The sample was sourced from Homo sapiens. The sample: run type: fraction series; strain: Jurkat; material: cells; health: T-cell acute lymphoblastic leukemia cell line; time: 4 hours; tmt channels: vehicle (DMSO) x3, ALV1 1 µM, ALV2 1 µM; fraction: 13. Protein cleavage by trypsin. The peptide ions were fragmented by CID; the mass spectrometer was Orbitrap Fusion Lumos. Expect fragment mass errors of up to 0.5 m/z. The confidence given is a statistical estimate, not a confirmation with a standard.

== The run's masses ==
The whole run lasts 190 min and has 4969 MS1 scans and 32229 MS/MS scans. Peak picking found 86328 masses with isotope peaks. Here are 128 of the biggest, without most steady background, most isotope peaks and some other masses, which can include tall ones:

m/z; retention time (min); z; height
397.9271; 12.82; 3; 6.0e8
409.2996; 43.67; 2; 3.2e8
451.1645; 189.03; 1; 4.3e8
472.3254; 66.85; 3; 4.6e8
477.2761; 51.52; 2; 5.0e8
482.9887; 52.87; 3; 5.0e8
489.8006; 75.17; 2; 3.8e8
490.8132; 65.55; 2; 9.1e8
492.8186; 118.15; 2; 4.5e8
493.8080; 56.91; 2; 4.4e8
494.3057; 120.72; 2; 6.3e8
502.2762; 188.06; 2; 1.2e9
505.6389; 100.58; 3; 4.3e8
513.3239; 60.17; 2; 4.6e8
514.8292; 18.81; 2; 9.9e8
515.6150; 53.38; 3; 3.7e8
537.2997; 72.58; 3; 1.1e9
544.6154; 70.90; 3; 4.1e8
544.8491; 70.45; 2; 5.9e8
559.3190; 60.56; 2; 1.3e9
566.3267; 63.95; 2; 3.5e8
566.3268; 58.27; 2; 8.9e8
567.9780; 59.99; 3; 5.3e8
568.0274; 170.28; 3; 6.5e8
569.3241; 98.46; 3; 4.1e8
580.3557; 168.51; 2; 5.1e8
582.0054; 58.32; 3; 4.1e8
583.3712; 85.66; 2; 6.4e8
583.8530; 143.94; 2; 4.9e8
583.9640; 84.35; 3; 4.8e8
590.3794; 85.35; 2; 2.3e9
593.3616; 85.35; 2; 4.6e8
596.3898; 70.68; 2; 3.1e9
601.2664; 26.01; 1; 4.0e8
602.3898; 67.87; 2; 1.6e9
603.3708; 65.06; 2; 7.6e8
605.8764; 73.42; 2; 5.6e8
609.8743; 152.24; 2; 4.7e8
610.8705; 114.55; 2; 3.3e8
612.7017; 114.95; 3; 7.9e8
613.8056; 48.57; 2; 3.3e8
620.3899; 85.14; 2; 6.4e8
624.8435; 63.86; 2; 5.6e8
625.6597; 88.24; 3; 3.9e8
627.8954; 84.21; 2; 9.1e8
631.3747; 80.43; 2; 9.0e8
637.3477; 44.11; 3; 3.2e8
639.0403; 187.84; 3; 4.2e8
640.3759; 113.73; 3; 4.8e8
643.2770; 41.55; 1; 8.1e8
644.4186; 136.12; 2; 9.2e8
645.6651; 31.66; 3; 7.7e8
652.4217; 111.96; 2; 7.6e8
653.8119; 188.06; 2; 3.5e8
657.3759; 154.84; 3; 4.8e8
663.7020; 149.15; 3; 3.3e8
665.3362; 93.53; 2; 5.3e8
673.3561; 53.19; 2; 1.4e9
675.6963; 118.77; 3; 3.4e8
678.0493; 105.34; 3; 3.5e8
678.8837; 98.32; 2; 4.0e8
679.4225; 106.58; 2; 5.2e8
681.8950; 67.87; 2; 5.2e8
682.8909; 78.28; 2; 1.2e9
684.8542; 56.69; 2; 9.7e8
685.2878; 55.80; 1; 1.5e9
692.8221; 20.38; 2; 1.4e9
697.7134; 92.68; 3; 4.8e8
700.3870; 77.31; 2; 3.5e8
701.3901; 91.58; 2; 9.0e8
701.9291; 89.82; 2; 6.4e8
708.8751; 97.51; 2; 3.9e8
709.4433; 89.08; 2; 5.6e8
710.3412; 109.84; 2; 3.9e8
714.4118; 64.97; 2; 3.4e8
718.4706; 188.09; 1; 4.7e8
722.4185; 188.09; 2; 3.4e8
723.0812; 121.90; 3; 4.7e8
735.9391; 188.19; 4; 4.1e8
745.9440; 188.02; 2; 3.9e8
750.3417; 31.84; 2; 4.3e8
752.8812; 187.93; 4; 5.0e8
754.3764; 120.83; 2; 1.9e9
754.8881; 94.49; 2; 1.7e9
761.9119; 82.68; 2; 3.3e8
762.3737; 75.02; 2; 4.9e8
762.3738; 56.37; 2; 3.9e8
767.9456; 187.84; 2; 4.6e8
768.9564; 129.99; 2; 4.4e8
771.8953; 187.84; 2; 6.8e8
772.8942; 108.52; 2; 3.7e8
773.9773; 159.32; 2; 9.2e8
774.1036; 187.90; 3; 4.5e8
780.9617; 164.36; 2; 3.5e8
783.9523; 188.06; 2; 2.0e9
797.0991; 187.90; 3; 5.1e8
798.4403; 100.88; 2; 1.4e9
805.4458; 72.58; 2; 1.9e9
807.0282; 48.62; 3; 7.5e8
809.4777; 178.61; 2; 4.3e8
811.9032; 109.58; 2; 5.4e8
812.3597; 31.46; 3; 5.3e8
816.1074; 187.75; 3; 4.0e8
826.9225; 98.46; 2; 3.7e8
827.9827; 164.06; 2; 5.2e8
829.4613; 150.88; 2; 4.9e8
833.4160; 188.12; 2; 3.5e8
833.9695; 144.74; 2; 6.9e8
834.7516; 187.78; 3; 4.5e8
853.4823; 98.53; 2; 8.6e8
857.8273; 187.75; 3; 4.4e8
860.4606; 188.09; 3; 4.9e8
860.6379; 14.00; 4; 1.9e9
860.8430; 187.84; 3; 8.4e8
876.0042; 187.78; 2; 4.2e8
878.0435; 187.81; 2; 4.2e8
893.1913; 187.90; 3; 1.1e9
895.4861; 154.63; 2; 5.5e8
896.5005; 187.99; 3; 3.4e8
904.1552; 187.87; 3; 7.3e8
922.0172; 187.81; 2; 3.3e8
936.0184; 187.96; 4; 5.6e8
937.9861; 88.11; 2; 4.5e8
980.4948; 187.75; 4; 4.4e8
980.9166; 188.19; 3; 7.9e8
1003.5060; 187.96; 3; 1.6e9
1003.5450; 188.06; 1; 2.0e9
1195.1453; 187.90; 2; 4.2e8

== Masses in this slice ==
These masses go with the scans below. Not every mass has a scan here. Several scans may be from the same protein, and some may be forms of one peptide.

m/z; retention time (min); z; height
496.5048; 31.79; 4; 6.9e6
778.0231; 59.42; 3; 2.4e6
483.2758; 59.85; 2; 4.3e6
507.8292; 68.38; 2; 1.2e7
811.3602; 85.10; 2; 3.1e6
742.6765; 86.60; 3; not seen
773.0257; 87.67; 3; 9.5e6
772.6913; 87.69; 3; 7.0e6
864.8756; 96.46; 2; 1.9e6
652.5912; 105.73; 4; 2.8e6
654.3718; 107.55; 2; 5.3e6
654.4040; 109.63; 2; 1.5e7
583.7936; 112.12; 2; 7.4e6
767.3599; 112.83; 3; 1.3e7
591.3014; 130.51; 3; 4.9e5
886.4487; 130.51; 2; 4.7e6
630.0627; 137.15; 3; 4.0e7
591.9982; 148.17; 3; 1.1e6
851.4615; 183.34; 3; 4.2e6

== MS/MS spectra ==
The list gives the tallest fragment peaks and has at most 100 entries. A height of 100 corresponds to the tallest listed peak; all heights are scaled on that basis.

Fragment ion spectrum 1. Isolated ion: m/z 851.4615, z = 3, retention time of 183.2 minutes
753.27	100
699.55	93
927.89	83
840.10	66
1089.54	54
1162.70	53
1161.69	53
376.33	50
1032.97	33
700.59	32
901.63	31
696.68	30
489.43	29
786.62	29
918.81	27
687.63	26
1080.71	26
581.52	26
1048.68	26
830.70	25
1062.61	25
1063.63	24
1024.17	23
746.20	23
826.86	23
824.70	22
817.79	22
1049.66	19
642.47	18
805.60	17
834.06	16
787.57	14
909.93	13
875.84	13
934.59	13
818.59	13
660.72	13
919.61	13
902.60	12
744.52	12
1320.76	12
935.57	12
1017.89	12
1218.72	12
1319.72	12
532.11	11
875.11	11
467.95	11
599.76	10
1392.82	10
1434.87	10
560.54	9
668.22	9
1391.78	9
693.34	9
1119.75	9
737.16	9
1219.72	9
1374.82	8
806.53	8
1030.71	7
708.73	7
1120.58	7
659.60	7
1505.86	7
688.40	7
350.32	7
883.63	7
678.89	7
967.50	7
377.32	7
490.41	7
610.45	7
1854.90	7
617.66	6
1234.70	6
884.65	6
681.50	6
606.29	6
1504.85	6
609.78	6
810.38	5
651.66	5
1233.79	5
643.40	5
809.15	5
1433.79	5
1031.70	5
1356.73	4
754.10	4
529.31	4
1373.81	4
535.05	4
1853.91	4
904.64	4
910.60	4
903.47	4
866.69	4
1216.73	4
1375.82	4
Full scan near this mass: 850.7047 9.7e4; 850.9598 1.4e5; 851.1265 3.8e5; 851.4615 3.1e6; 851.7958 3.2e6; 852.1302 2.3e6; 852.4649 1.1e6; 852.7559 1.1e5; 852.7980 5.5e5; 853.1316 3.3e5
Candidate: (+229.16)-AIDIYEQVGTNAM(+15.99)DSPLLK(+229.16)
Estimated confidence: confident
Runners-up: none
Protein: Alpha-soluble NSF attachment protein (NAPA, P54920)
Peak identities: 753.27: b12²⁺ | 699.55: y4 | 927.89: b15²⁺ | 1089.54: b18²⁺ | 1161.69: b8 | 376.33: y1 | 1032.97: b17²⁺ | 700.59: y4+i | 901.63: y6 | 696.68: y11²⁺ | 489.43: y2 | 786.62: y5 | 687.63: y11-H2O²⁺ | 581.52: b8²⁺ | 1048.68: y7 | 1062.61: b7 | 746.20: y12²⁺ | 826.86: b13²⁺ | 1049.66: y7+i | 642.47: b4 | 805.60: b5 | 787.57: y5+i | 934.59: b6 | 660.72: b10²⁺ | 902.60: y6+i | 1320.76: b10+i | 1218.72: b9 | 1319.72: b10 | 467.95: b6²⁺ | 1392.82: y11+i | 560.54: y8²⁺ | 668.22: y10²⁺ | 1391.78: y11 | 1119.75: y8 | 737.16: y12-H2O²⁺ | 1219.72: b9+i | 806.53: b5+i | 1030.71: y7-H2O | 1120.58: y8+i | 350.32: y4²⁺ | 883.63: y6-H2O | 377.32: y1+i | 490.41: y2+i | 617.66: y9²⁺ | 681.50: y4-H2O | 1504.85: b12 | 1233.79: y9 | 643.40: b4+i | 1433.79: b11 | 529.31: b3 | 1373.81: y11-H2O | 1853.91: b15 | 1216.73: y9-NH3

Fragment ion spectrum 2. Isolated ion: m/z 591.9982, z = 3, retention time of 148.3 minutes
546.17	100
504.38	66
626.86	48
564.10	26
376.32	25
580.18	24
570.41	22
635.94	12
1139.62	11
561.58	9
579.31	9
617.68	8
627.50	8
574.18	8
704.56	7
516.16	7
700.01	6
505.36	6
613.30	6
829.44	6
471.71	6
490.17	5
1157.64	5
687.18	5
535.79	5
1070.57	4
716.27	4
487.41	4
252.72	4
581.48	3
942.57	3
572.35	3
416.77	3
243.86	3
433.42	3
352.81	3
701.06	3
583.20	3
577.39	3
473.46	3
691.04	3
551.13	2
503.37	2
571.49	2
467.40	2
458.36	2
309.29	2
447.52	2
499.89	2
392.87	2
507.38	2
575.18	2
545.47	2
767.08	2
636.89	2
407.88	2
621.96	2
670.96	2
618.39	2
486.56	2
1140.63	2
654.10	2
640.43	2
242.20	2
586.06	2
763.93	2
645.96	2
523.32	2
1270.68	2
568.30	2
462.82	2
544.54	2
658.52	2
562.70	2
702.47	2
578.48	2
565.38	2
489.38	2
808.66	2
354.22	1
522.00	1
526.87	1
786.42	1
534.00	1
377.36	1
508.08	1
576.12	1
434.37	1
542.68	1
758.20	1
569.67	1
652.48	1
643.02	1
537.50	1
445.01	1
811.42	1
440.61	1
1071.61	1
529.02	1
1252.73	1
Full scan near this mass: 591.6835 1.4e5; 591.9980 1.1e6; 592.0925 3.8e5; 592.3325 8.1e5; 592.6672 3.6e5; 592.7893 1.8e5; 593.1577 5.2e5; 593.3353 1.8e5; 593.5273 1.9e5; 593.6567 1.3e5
Candidate: QLELESELQSLQK(+229.16)
Estimated confidence: confident
Runners-up: none
Protein: Kinesin-like protein KIF15 (KIF15, Q9NS87)
Peak identities: 504.38: y2 | 626.86: b11-H2O²⁺ | 376.32: y1 | 570.41: b10-H2O²⁺ | 635.94: b11²⁺ | 1139.62: b10-H2O | 579.31: b10²⁺ | 704.56: y4 | 700.01: b12²⁺ | 505.36: y2+i | 613.30: b5 | 829.44: b7 | 1157.64: b10 | 535.79: b9²⁺ | 1070.57: b9 | 487.41: y2-NH3 | 252.72: y2²⁺ | 581.48: y8²⁺ | 942.57: b8 | 416.77: y5²⁺ | 352.81: y4²⁺ | 473.46: y6²⁺ | 691.04: b12-H2O²⁺ | 309.29: y3²⁺ | 767.08: y11²⁺ | 1140.63: b10-H2O+i | 377.36: y1+i | 1071.61: b9+i

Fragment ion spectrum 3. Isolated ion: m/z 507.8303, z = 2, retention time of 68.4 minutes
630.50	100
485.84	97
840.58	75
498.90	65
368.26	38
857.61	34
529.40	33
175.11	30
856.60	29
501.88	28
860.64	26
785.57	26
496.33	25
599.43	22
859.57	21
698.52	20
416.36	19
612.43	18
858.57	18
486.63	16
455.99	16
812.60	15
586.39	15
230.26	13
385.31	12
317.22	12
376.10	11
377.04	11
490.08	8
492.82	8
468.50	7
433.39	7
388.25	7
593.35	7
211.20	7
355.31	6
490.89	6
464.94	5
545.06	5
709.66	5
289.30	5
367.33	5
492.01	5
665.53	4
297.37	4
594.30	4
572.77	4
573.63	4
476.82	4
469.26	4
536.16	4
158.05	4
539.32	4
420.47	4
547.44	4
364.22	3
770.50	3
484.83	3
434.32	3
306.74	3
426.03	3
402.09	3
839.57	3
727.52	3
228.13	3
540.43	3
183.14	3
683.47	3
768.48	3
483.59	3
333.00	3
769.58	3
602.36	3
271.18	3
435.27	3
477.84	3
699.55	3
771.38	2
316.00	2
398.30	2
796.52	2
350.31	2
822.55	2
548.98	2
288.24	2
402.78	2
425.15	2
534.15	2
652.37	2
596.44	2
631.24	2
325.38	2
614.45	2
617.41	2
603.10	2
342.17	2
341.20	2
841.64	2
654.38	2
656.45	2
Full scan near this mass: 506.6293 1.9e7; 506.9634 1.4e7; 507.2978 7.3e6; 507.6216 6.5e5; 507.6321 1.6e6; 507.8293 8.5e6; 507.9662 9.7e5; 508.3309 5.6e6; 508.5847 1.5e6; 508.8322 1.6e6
Candidate: (+229.16)-SVLTPLR
Estimated confidence: confident
Runners-up: none
Protein: Zinc finger CCCH domain-containing protein 11A (ZC3H11A, O75152)
Peak identities: 630.50: b4 | 840.58: b6 | 498.90: precursor-H2O²⁺ | 368.26: y3-NH3 | 529.40: b3 | 175.11: y1 | 599.43: y5 | 698.52: y6 | 416.36: b2 | 612.43: b4-H2O | 812.60: a6 | 385.31: y3 | 317.22: b1 | 388.25: a2 | 289.30: a1 | 367.33: y3-H2O | 727.52: b5 | 271.18: y2-NH3 | 398.30: b2-H2O | 822.55: b6-H2O | 288.24: y2 | 841.64: b6+i

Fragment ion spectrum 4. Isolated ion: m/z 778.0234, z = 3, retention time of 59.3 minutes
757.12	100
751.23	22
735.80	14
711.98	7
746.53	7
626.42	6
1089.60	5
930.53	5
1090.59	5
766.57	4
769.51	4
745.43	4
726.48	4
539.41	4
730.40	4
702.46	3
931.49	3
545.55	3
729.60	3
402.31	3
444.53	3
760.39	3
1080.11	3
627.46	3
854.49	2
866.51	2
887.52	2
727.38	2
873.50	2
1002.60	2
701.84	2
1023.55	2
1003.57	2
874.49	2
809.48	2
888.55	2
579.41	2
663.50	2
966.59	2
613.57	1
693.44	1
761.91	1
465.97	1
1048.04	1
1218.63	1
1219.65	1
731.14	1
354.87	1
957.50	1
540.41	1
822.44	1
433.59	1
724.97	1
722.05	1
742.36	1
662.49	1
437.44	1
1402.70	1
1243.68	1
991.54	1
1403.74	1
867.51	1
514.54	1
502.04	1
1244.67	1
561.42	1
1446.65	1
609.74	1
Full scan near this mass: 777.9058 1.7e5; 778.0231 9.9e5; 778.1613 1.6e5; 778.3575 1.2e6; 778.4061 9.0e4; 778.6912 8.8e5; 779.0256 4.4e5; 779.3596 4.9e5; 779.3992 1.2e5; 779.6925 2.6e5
Candidate: (+229.16)-TFTM(+15.99)M(+15.99)GPSESDNFSHNLR
Estimated confidence: confident
Runners-up: none
Protein: Kinesin-like protein KIF15 (KIF15, Q9NS87)
Peak identities: 626.42: y5 | 1089.60: y9 | 930.53: b6 | 726.48: b4 | 539.41: y4 | 730.40: y13²⁺ | 931.49: b6+i | 545.55: y9²⁺ | 402.31: y3 | 444.53: y7²⁺ | 627.46: y5+i | 887.52: y7 | 873.50: b5 | 1002.60: y8 | 701.84: y12²⁺ | 888.55: y7+i | 1218.63: y10 | 540.41: y4+i | 1402.70: y12 | 1243.68: b9 | 1403.74: y12+i | 1244.67: b9+i

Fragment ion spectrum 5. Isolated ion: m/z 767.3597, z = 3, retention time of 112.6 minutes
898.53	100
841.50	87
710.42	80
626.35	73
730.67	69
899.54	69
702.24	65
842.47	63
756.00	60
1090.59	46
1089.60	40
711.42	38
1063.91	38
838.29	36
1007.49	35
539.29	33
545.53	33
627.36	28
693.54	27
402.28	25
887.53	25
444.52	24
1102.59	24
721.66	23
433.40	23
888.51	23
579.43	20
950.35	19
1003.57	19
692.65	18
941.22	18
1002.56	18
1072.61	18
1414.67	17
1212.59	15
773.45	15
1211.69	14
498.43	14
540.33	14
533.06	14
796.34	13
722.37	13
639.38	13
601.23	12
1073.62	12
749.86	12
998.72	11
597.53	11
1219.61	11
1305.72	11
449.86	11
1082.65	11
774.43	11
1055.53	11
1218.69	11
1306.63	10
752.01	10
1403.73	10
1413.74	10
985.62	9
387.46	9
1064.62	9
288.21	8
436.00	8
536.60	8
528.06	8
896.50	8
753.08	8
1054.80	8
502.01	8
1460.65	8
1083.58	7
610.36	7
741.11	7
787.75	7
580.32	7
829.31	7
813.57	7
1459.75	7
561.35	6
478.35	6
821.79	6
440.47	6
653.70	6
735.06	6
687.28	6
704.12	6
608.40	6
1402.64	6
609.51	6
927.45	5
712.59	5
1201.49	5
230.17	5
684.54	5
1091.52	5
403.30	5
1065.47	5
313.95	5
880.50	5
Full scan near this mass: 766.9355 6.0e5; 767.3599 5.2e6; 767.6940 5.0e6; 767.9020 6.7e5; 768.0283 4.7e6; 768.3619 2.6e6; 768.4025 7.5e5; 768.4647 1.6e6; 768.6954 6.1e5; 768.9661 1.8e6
Against scan 4, this peptide measures about 31.99 Da lighter. Shared peaks include that scan's y7²⁺, y8, y9, y9²⁺, y10, y12, y12²⁺ and y13²⁺. Shifted by that mass: that scan's b5 to 841.50, b6 to 898.53, b9 to 1211.69.
Candidate: (+229.16)-TFTMMGPSESDNFSHNLR
Estimated confidence: confident
Runners-up: none
Protein: Kinesin-like protein KIF15 (KIF15, Q9NS87)
Peak identities: 898.53: b6 | 841.50: b5 | 710.42: b4 | 626.35: y5 | 730.67: y13²⁺ | 899.54: b6+i | 702.24: y12²⁺ | 1089.60: y9 | 711.42: b4+i | 1063.91: b17²⁺ | 838.29: b13²⁺ | 539.29: y4 | 545.53: y9²⁺ | 627.36: y5+i | 402.28: y3 | 887.53: y7 | 444.52: y7²⁺ | 579.43: b3 | 950.35: b15²⁺ | 1002.56: y8 | 773.45: y6 | 1211.69: b9 | 498.43: b7²⁺ | 540.33: y4+i | 796.34: y14²⁺ | 597.53: b9-H2O²⁺ | 1305.72: y11 | 1082.65: b8 | 1218.69: y10 | 1306.63: y11+i | 1413.74: b11 | 985.62: y17²⁺ | 387.46: y6²⁺ | 1064.62: b8-H2O | 288.21: y2 | 502.01: y8²⁺ | 1460.65: y13+i | 1083.58: b8+i | 580.32: b3+i | 1459.75: y13 | 561.35: b3-H2O | 478.35: b2 | 1402.64: y12 | 403.30: y3+i | 1065.47: b8-H2O+i | 313.95: y5²⁺ | 880.50: b6-H2O

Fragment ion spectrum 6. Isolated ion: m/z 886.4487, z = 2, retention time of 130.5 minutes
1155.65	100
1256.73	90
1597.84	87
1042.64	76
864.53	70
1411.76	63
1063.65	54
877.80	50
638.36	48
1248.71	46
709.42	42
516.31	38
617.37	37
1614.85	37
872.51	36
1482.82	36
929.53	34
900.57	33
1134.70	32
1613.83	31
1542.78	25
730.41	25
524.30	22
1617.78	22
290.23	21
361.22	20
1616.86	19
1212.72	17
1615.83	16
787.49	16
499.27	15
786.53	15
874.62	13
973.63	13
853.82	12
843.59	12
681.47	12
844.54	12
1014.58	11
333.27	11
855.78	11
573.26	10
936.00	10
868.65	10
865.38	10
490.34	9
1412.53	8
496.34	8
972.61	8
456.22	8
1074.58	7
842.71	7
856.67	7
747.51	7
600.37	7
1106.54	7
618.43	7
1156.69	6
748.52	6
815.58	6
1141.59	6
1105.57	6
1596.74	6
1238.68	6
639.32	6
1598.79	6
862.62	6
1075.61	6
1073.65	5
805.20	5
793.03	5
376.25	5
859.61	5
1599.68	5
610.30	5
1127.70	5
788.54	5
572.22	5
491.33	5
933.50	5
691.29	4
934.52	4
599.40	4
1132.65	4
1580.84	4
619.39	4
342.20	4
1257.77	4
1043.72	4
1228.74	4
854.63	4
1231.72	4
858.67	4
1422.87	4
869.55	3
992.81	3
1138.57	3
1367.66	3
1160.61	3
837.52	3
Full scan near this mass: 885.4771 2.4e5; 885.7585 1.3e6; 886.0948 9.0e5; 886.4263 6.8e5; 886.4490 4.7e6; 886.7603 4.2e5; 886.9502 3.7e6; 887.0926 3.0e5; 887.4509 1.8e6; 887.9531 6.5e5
Candidate: (+229.16)-MYNAYGLITPEDR
Estimated confidence: confident
Runners-up: none
Protein: Lysine-specific demethylase 3A (KDM3A, Q9Y4C1)
Peak identities: 1155.65: b8 | 1256.73: b9 | 1597.84: b12 | 1042.64: b7 | 1411.76: y12 | 1063.65: y9 | 877.80: precursor-H2O²⁺ | 638.36: b3 | 1248.71: y11 | 709.42: b4 | 516.31: y4 | 617.37: y5 | 872.51: b5 | 1482.82: b11 | 929.53: b6 | 900.57: y8 | 1134.70: y10 | 730.41: y6 | 524.30: b2 | 290.23: y2 | 361.22: b1 | 499.27: y4-NH3 | 843.59: y7 | 681.47: a4 | 1014.58: a7 | 333.27: a1 | 496.34: a2 | 600.37: y5-NH3 | 618.43: y5+i | 1156.69: b8+i | 1238.68: b9-H2O | 639.32: b3+i | 1598.79: b12+i | 610.30: a3 | 1127.70: a8 | 599.40: y5-H2O | 1580.84: b12-NH3 | 1257.77: b9+i | 1043.72: b7+i | 1228.74: a9 | 1231.72: y11-NH3 | 1138.57: b8-NH3

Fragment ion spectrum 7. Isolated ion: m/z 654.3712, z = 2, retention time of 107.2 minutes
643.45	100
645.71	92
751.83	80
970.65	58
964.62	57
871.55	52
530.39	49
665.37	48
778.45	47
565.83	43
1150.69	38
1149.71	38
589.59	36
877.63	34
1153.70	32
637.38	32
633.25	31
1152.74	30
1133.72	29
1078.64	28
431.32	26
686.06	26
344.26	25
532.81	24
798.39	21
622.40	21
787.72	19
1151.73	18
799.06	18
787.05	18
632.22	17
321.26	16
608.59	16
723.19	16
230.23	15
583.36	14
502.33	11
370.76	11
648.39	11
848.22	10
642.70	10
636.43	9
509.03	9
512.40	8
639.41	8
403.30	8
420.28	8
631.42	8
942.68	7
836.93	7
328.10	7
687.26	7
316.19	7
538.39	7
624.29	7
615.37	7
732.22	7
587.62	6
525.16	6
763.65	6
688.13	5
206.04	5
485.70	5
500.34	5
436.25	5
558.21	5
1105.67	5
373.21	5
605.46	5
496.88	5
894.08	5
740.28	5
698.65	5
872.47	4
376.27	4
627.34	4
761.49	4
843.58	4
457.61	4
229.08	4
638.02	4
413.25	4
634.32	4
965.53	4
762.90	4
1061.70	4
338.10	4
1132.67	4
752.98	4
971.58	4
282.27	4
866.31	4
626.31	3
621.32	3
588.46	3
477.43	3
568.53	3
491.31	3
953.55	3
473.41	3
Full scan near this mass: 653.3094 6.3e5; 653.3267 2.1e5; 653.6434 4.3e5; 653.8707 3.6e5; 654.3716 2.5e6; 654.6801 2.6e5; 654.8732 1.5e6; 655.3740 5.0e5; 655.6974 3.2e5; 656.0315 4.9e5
Candidate: (+229.16)-NSVLPMVYR
Estimated confidence: confident
Runners-up: none
Protein: SCY1-like protein 2 (SCYL2, Q6P3W7)
Peak identities: 643.45: b4 | 645.71: precursor-H2O²⁺ | 970.65: b7 | 964.62: y8 | 871.55: b6 | 530.39: b3 | 665.37: y5 | 778.45: y6 | 877.63: y7 | 1133.72: b8 | 431.32: b2 | 344.26: b1 | 321.26: y2-NH3 | 502.33: a3 | 648.39: y5-NH3 | 512.40: b3-H2O | 403.30: a2 | 420.28: y3-NH3 | 316.19: a1 | 1105.67: a8 | 872.47: b6+i | 761.49: y6-NH3 | 843.58: a6 | 413.25: b2-H2O | 965.53: y8+i | 971.58: b7+i | 953.55: b7-NH3

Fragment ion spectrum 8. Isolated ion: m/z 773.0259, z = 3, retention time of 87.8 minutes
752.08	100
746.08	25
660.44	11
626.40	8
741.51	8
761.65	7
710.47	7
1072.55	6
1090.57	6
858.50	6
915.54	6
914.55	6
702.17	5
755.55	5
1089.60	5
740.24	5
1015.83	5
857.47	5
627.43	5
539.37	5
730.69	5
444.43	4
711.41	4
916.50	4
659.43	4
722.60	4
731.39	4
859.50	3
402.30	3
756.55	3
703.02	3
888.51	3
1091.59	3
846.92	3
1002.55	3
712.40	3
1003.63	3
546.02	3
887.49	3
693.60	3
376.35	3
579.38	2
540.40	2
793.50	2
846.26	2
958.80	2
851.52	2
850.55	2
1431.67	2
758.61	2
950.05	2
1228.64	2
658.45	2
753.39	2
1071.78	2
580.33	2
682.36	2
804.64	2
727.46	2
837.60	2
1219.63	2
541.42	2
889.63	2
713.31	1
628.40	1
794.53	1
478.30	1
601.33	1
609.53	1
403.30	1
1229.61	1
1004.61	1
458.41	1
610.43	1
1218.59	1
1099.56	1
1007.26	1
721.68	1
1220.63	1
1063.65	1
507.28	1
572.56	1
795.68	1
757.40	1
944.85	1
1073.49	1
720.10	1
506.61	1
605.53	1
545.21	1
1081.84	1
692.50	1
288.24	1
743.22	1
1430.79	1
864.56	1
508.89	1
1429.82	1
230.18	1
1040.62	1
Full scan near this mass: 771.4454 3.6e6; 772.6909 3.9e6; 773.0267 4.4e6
Candidate: (+229.16)-TFTMM(+15.99)GPSESDNFSHNLR via the M+1 peak
Estimated confidence: likely
Runners-up: (+229.16)-TFTM(+15.99)MGPSESDNFSHNLR via the M+1 peak, unlikely
The peaks do not settle the modification site.
Protein: Kinesin-like protein KIF15 (KIF15, Q9NS87)
Peak identities under the best match: 626.40: y5 | 710.47: b4 | 1072.55: y9-NH3 | 914.55: b6 | 755.55: y6-H2O | 1089.60: y9 | 857.47: b5 | 539.37: y4 | 444.43: y7²⁺ | 402.30: y3 | 1002.55: y8 | 887.49: y7 | 579.38: b3 | 1073.49: y9-NH3+i

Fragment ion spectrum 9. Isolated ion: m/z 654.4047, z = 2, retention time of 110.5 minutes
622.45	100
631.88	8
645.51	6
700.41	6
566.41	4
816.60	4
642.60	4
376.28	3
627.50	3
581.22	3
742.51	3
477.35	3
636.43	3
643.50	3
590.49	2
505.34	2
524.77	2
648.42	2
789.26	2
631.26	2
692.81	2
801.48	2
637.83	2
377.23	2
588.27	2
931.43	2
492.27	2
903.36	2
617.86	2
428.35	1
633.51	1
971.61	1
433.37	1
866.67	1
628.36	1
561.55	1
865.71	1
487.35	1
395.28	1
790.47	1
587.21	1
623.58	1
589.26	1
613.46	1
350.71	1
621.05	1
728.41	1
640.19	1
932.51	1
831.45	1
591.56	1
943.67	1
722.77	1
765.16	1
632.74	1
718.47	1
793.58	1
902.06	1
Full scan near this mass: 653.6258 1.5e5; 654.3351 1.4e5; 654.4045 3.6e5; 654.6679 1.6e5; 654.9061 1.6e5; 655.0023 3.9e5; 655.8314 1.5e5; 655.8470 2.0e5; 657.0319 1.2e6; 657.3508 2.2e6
Candidate: (+229.16)-M(+15.99)DLLLTK(+229.16)
Estimated confidence: probable
Runners-up: none
Protein: SCY1-like protein 2 (SCYL2, Q6P3W7)
Peak identities: 645.51: precursor-H2O²⁺ | 700.41: b4-H2O | 816.60: y5 | 376.28: y1 | 477.35: y2 | 590.49: y3 | 591.56: y3+i

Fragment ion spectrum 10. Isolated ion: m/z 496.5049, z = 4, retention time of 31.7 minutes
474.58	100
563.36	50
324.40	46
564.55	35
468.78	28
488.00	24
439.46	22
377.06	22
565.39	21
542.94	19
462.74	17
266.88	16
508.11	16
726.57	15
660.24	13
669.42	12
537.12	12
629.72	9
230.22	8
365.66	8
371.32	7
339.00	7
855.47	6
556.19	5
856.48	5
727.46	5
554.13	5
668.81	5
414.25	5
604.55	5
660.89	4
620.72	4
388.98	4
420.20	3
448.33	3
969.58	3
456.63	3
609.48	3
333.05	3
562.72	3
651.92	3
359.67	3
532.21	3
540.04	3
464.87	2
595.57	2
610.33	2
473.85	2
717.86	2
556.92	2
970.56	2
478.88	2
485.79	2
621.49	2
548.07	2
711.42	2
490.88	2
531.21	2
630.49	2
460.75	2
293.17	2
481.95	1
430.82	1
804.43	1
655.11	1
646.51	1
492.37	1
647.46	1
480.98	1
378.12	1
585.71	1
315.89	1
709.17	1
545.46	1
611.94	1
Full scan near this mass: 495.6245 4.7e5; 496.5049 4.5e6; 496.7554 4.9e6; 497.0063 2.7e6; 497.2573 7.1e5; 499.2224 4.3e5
Candidate: (+229.16)-FADYENHTEDRK(+229.16)
Estimated confidence: confident
Runners-up: none
Protein: ATPase family AAA domain-containing protein 2B (ATAD2B, Q9ULI0)
Peak identities: 474.58: y9³⁺ | 563.36: b3 | 324.40: y3²⁺ | 439.46: y5²⁺ | 377.06: y7³⁺ or b1 | 266.88: y2²⁺ | 508.11: y6²⁺ | 726.57: b10²⁺ or b4 | 660.24: b9-H2O²⁺ or b9-NH3²⁺ | 629.72: y8²⁺ | 855.47: b5 | 668.81: b9²⁺ | 604.55: b8²⁺ | 448.33: b2 | 969.58: b6 | 970.56: b6+i

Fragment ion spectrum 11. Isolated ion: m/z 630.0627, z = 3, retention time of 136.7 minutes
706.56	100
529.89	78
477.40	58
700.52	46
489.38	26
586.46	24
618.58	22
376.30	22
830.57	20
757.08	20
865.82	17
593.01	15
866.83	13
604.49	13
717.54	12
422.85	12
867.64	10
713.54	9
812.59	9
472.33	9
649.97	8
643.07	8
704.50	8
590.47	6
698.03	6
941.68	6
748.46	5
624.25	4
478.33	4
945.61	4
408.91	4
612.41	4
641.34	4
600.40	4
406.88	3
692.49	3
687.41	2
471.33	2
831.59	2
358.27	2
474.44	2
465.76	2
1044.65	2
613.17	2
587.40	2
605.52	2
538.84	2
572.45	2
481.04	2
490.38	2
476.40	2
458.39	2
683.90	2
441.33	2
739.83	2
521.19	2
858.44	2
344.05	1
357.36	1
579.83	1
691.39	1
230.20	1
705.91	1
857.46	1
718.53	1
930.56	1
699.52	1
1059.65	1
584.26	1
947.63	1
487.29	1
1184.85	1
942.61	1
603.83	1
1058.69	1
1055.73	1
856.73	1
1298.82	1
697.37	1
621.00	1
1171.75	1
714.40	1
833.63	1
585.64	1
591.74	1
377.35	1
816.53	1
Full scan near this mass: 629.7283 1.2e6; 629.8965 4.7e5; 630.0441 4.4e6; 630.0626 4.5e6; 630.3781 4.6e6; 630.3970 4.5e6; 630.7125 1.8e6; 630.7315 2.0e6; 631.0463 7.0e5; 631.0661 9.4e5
Candidate: (+229.16)-K(+229.16)QEVDILDLK(+229.16)
Estimated confidence: confident
Runners-up: none
Protein: Kinesin-like protein KIF15 (KIF15, Q9NS87)
Peak identities: 529.89: b5²⁺ | 700.52: b8²⁺ | 489.38: y2 | 586.46: b6²⁺ or y3-H2O | 376.30: y1 | 830.57: y5 | 757.08: b9²⁺ | 604.49: y3 | 717.54: y4 | 422.85: b3²⁺ | 812.59: y5-H2O | 472.33: y2-NH3 or b4²⁺ | 624.25: precursor-H2O³⁺ | 945.61: y6 | 406.88: y5-H2O²⁺ | 471.33: y2-H2O | 831.59: y5+i | 1044.65: y7 | 605.52: y3+i | 490.38: y2+i | 718.53: y4+i | 377.35: y1+i

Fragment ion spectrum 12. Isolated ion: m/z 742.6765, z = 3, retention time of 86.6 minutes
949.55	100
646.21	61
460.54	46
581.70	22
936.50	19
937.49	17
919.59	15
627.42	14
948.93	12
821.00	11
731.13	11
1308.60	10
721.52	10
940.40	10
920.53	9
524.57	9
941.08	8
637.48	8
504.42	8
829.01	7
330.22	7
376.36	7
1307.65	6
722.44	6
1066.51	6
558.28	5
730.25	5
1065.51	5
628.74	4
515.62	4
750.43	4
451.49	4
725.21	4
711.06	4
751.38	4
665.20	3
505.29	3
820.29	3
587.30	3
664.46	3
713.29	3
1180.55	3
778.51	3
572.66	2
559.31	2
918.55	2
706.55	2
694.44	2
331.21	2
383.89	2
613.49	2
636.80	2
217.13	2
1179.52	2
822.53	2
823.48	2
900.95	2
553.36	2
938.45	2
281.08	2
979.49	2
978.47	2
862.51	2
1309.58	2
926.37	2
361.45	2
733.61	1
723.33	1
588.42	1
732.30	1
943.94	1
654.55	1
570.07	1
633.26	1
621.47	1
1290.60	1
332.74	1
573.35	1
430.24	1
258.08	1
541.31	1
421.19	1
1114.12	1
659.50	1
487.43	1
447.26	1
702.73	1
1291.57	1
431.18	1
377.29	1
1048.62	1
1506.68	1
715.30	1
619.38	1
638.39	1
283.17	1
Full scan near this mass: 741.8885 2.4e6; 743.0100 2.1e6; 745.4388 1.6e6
Candidate: SEIPC(+57.02)YWENQPTGC(+57.02)QK(+229.16)
Estimated confidence: confident
Runners-up: none
Protein: Zinc finger CCCH domain-containing protein 11A (ZC3H11A, O75152) (or a close relative)
Peak identities: 646.21: y9²⁺ | 460.54: y6²⁺ | 581.70: y8²⁺ or b9-H2O²⁺ | 936.50: b7 | 919.59: y6 | 948.93: y13²⁺ | 721.52: y4 | 940.40: y13-H2O²⁺ or y13-NH3²⁺ | 920.53: y6+i | 524.57: y7²⁺ or b8-H2O²⁺ | 504.42: y2 | 330.22: b3 | 376.36: y1 | 1307.65: b10 | 1065.51: b8 | 750.43: b6 | 505.29: y2+i | 587.30: b5 | 664.46: y3 | 918.55: b7-H2O | 217.13: b2 | 1179.52: b9 | 822.53: y5 | 588.42: b5+i | 377.29: y1+i

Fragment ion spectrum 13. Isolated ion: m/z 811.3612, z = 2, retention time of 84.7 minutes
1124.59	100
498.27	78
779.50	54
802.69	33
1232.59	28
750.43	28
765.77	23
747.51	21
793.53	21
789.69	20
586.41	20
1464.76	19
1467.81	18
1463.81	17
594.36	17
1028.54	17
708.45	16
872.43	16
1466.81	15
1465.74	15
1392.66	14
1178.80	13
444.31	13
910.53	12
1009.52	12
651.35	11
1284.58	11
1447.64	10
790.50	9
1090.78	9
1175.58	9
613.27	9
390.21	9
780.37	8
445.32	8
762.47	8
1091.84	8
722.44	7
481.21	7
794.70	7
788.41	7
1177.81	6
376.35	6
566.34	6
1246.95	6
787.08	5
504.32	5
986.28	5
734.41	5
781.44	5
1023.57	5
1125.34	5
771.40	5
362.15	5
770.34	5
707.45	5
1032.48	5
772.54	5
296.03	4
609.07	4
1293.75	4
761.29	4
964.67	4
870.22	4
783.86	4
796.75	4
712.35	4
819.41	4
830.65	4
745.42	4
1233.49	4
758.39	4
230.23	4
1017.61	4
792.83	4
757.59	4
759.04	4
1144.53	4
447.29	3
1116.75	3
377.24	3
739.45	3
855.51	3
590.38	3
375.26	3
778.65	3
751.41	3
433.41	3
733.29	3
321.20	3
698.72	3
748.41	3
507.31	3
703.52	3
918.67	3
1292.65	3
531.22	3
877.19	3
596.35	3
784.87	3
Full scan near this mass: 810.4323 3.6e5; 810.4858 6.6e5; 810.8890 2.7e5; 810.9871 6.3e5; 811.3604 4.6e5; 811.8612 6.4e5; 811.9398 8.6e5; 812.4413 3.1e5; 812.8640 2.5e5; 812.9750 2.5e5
Candidate: (+229.16)-C(+57.02)GFGVC(+57.02)VDC(+57.02)YR
Estimated confidence: confident
Runners-up: none
Protein: Lysine-specific demethylase 3A (KDM3A, Q9Y4C1)
Peak identities: 1124.59: b8 | 498.27: y3 | 802.69: precursor-H2O²⁺ | 1232.59: y10 | 750.43: b5 | 594.36: b3 | 1028.54: y8 | 872.43: y6 | 910.53: b6 | 1009.52: b7 | 651.35: b4 | 1284.58: b9 | 1447.64: b10 | 1175.58: y9 | 613.27: y4 | 390.21: b1 | 722.44: a5 | 481.21: y3-NH3 | 566.34: a3 | 712.35: y5 | 1233.49: y10+i | 447.29: b2 | 751.41: b5+i | 321.20: y2-NH3 | 596.35: y4-NH3

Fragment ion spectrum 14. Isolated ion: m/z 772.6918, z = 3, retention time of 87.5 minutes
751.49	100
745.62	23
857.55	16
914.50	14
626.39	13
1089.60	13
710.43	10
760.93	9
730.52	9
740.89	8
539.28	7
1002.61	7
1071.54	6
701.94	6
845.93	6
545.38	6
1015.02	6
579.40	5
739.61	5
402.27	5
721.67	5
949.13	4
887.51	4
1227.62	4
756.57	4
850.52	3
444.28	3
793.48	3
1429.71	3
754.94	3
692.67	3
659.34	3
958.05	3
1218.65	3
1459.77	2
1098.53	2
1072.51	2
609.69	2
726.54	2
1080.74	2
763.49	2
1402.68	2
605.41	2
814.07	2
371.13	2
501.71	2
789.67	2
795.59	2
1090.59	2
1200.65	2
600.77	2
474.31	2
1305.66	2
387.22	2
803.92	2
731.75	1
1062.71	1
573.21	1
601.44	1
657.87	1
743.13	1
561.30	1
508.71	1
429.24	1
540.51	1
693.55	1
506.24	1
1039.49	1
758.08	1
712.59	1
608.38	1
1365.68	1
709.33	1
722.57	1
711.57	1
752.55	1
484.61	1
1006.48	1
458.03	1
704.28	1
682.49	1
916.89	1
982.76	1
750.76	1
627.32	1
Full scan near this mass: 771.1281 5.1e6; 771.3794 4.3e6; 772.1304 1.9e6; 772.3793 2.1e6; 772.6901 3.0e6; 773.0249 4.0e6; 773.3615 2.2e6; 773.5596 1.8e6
Against scan 4, this peptide measures about 15.99 Da lighter. Shared peaks include that scan's y7, y7²⁺, y8, y9, y9²⁺, y10, y12²⁺ and y13²⁺. Moved by the same mass: scan 4's b4 to 710.43, b5 to 857.55, b6 to 914.50, b9 to 1227.62.
Candidate: (+229.16)-TFTMM(+15.99)GPSESDNFSHNLR
Estimated confidence: likely
Runners-up: (+229.16)-TFTM(+15.99)MGPSESDNFSHNLR, unlikely
The peaks do not settle the modification site.
Protein: Kinesin-like protein KIF15 (KIF15, Q9NS87)
Peak identities under the best match: 857.55: b5 | 914.50: b6 | 626.39: y5 | 1089.60: y9 | 710.43: b4 | 730.52: y13²⁺ | 539.28: y4 | 1002.61: y8 | 701.94: y12²⁺ | 845.93: b13²⁺ | 545.38: y9²⁺ | 1015.02: b16²⁺ | 579.40: b3 | 402.27: y3 | 949.13: b15-H2O²⁺ | 887.51: y7 | 1227.62: b9 | 444.28: y7²⁺ | 1429.71: b11 | 958.05: b15²⁺ | 1218.65: y10 | 1459.77: y13 | 1098.53: b8 | 609.69: y10²⁺ | 763.49: b12-H2O²⁺ | 1090.59: y9+i | 711.57: b4+i | 627.32: y5+i

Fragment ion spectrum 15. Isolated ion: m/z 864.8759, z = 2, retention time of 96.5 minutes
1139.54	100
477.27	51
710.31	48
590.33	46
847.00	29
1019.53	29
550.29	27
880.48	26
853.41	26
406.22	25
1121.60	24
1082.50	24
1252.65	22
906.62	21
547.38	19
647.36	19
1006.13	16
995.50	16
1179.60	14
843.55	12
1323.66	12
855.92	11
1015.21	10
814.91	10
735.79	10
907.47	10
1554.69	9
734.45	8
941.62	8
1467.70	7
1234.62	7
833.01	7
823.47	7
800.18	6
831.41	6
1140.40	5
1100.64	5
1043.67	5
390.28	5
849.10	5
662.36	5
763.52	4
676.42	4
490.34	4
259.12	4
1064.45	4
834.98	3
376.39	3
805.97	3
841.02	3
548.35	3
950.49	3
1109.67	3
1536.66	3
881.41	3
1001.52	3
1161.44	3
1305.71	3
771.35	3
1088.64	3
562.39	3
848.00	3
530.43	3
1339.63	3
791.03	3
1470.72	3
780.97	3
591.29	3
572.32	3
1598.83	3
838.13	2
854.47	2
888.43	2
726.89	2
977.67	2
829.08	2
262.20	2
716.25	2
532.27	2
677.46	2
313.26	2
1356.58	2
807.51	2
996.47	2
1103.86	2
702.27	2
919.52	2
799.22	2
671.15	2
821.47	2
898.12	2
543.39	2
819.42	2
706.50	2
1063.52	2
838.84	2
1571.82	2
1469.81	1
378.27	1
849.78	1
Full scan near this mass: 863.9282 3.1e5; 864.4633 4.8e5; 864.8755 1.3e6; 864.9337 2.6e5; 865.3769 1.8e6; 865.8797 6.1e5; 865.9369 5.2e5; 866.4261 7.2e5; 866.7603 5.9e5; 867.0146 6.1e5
Candidate: none found

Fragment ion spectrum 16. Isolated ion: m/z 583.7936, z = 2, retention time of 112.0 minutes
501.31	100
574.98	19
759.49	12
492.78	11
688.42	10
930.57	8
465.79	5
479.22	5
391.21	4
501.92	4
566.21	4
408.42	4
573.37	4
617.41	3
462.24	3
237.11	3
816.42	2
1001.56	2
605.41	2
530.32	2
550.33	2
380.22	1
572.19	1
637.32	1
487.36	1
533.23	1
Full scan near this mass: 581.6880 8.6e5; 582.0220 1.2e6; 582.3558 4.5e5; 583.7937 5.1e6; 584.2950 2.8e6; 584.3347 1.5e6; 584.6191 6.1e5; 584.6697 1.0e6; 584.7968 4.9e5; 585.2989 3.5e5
Candidate: (+229.16)-NWSAAGNAF
Estimated confidence: confident
Runners-up: none
Protein: Alpha-soluble NSF attachment protein (NAPA, P54920) (or a close relative)
Peak identities: 574.98: precursor-H2O²⁺ | 759.49: b5 | 688.42: b4 | 930.57: b7 | 479.22: y5 | 391.21: y4-NH3 | 408.42: y4 | 617.41: b3 | 462.24: y5-NH3 | 237.11: y2 | 816.42: b6 | 1001.56: b8 | 530.32: b2 | 550.33: y6 | 637.32: y7

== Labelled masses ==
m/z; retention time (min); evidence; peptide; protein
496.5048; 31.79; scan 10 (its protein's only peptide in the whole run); (+229.16)-FADYENHTEDRK(+229.16); ATAD2B (rests on one peptide)
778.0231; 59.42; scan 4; (+229.16)-TFTM(+15.99)M(+15.99)GPSESDNFSHNLR; KIF15
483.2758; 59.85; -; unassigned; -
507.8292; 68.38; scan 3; (+229.16)-SVLTPLR; ZC3H11A
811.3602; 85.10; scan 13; (+229.16)-C(+57.02)GFGVC(+57.02)VDC(+57.02)YR; KDM3A
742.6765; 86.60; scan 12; SEIPC(+57.02)YWENQPTGC(+57.02)QK(+229.16); ZC3H11A (or a close relative)
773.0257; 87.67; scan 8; (+229.16)-TFTMM(+15.99)GPSESDNFSHNLR via the M+1 peak (site uncertain); KIF15
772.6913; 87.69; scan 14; (+229.16)-TFTMM(+15.99)GPSESDNFSHNLR (site uncertain); KIF15
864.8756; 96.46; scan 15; unassigned; -
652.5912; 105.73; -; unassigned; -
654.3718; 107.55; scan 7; (+229.16)-NSVLPMVYR; SCYL2
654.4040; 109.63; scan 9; (+229.16)-M(+15.99)DLLLTK(+229.16); SCYL2
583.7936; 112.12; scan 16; (+229.16)-NWSAAGNAF; NAPA (or a close relative)
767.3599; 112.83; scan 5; (+229.16)-TFTMMGPSESDNFSHNLR; KIF15
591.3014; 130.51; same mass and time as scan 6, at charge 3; (+229.16)-MYNAYGLITPEDR; KDM3A
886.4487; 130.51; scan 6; (+229.16)-MYNAYGLITPEDR; KDM3A
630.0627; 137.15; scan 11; (+229.16)-K(+229.16)QEVDILDLK(+229.16); KIF15
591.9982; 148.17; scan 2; QLELESELQSLQK(+229.16); KIF15
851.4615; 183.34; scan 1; (+229.16)-AIDIYEQVGTNAM(+15.99)DSPLLK(+229.16); NAPA

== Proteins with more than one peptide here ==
- Scans 1 and 16: 2 peptides of Alpha-soluble NSF attachment protein (NAPA, P54920). These scans cover residues 57-65 and 181-199 of its 295 residues. 1 of the peptides could also come from a close relative.
- Scans 2, 4, 5, 8, 11 and 14: 3 peptides of Kinesin-like protein KIF15 (KIF15, Q9NS87). These scans cover residues 116-133, 613-625 and 1035-1044 of its 1388 residues.
- Scans 3 and 12: 2 peptides of Zinc finger CCCH domain-containing protein 11A (ZC3H11A, O75152). These scans cover residues 62-77 and 576-582 of its 810 residues. 1 of the peptides could also come from a close relative.
- Scans 6 and 13: 2 peptides of Lysine-specific demethylase 3A (KDM3A, Q9Y4C1). These scans cover residues 679-689 and 1100-1112 of its 1321 residues.
- Scans 7 and 9: 2 peptides of SCY1-like protein 2 (SCYL2, Q6P3W7). These scans cover residues 433-439 and 447-455 of its 929 residues.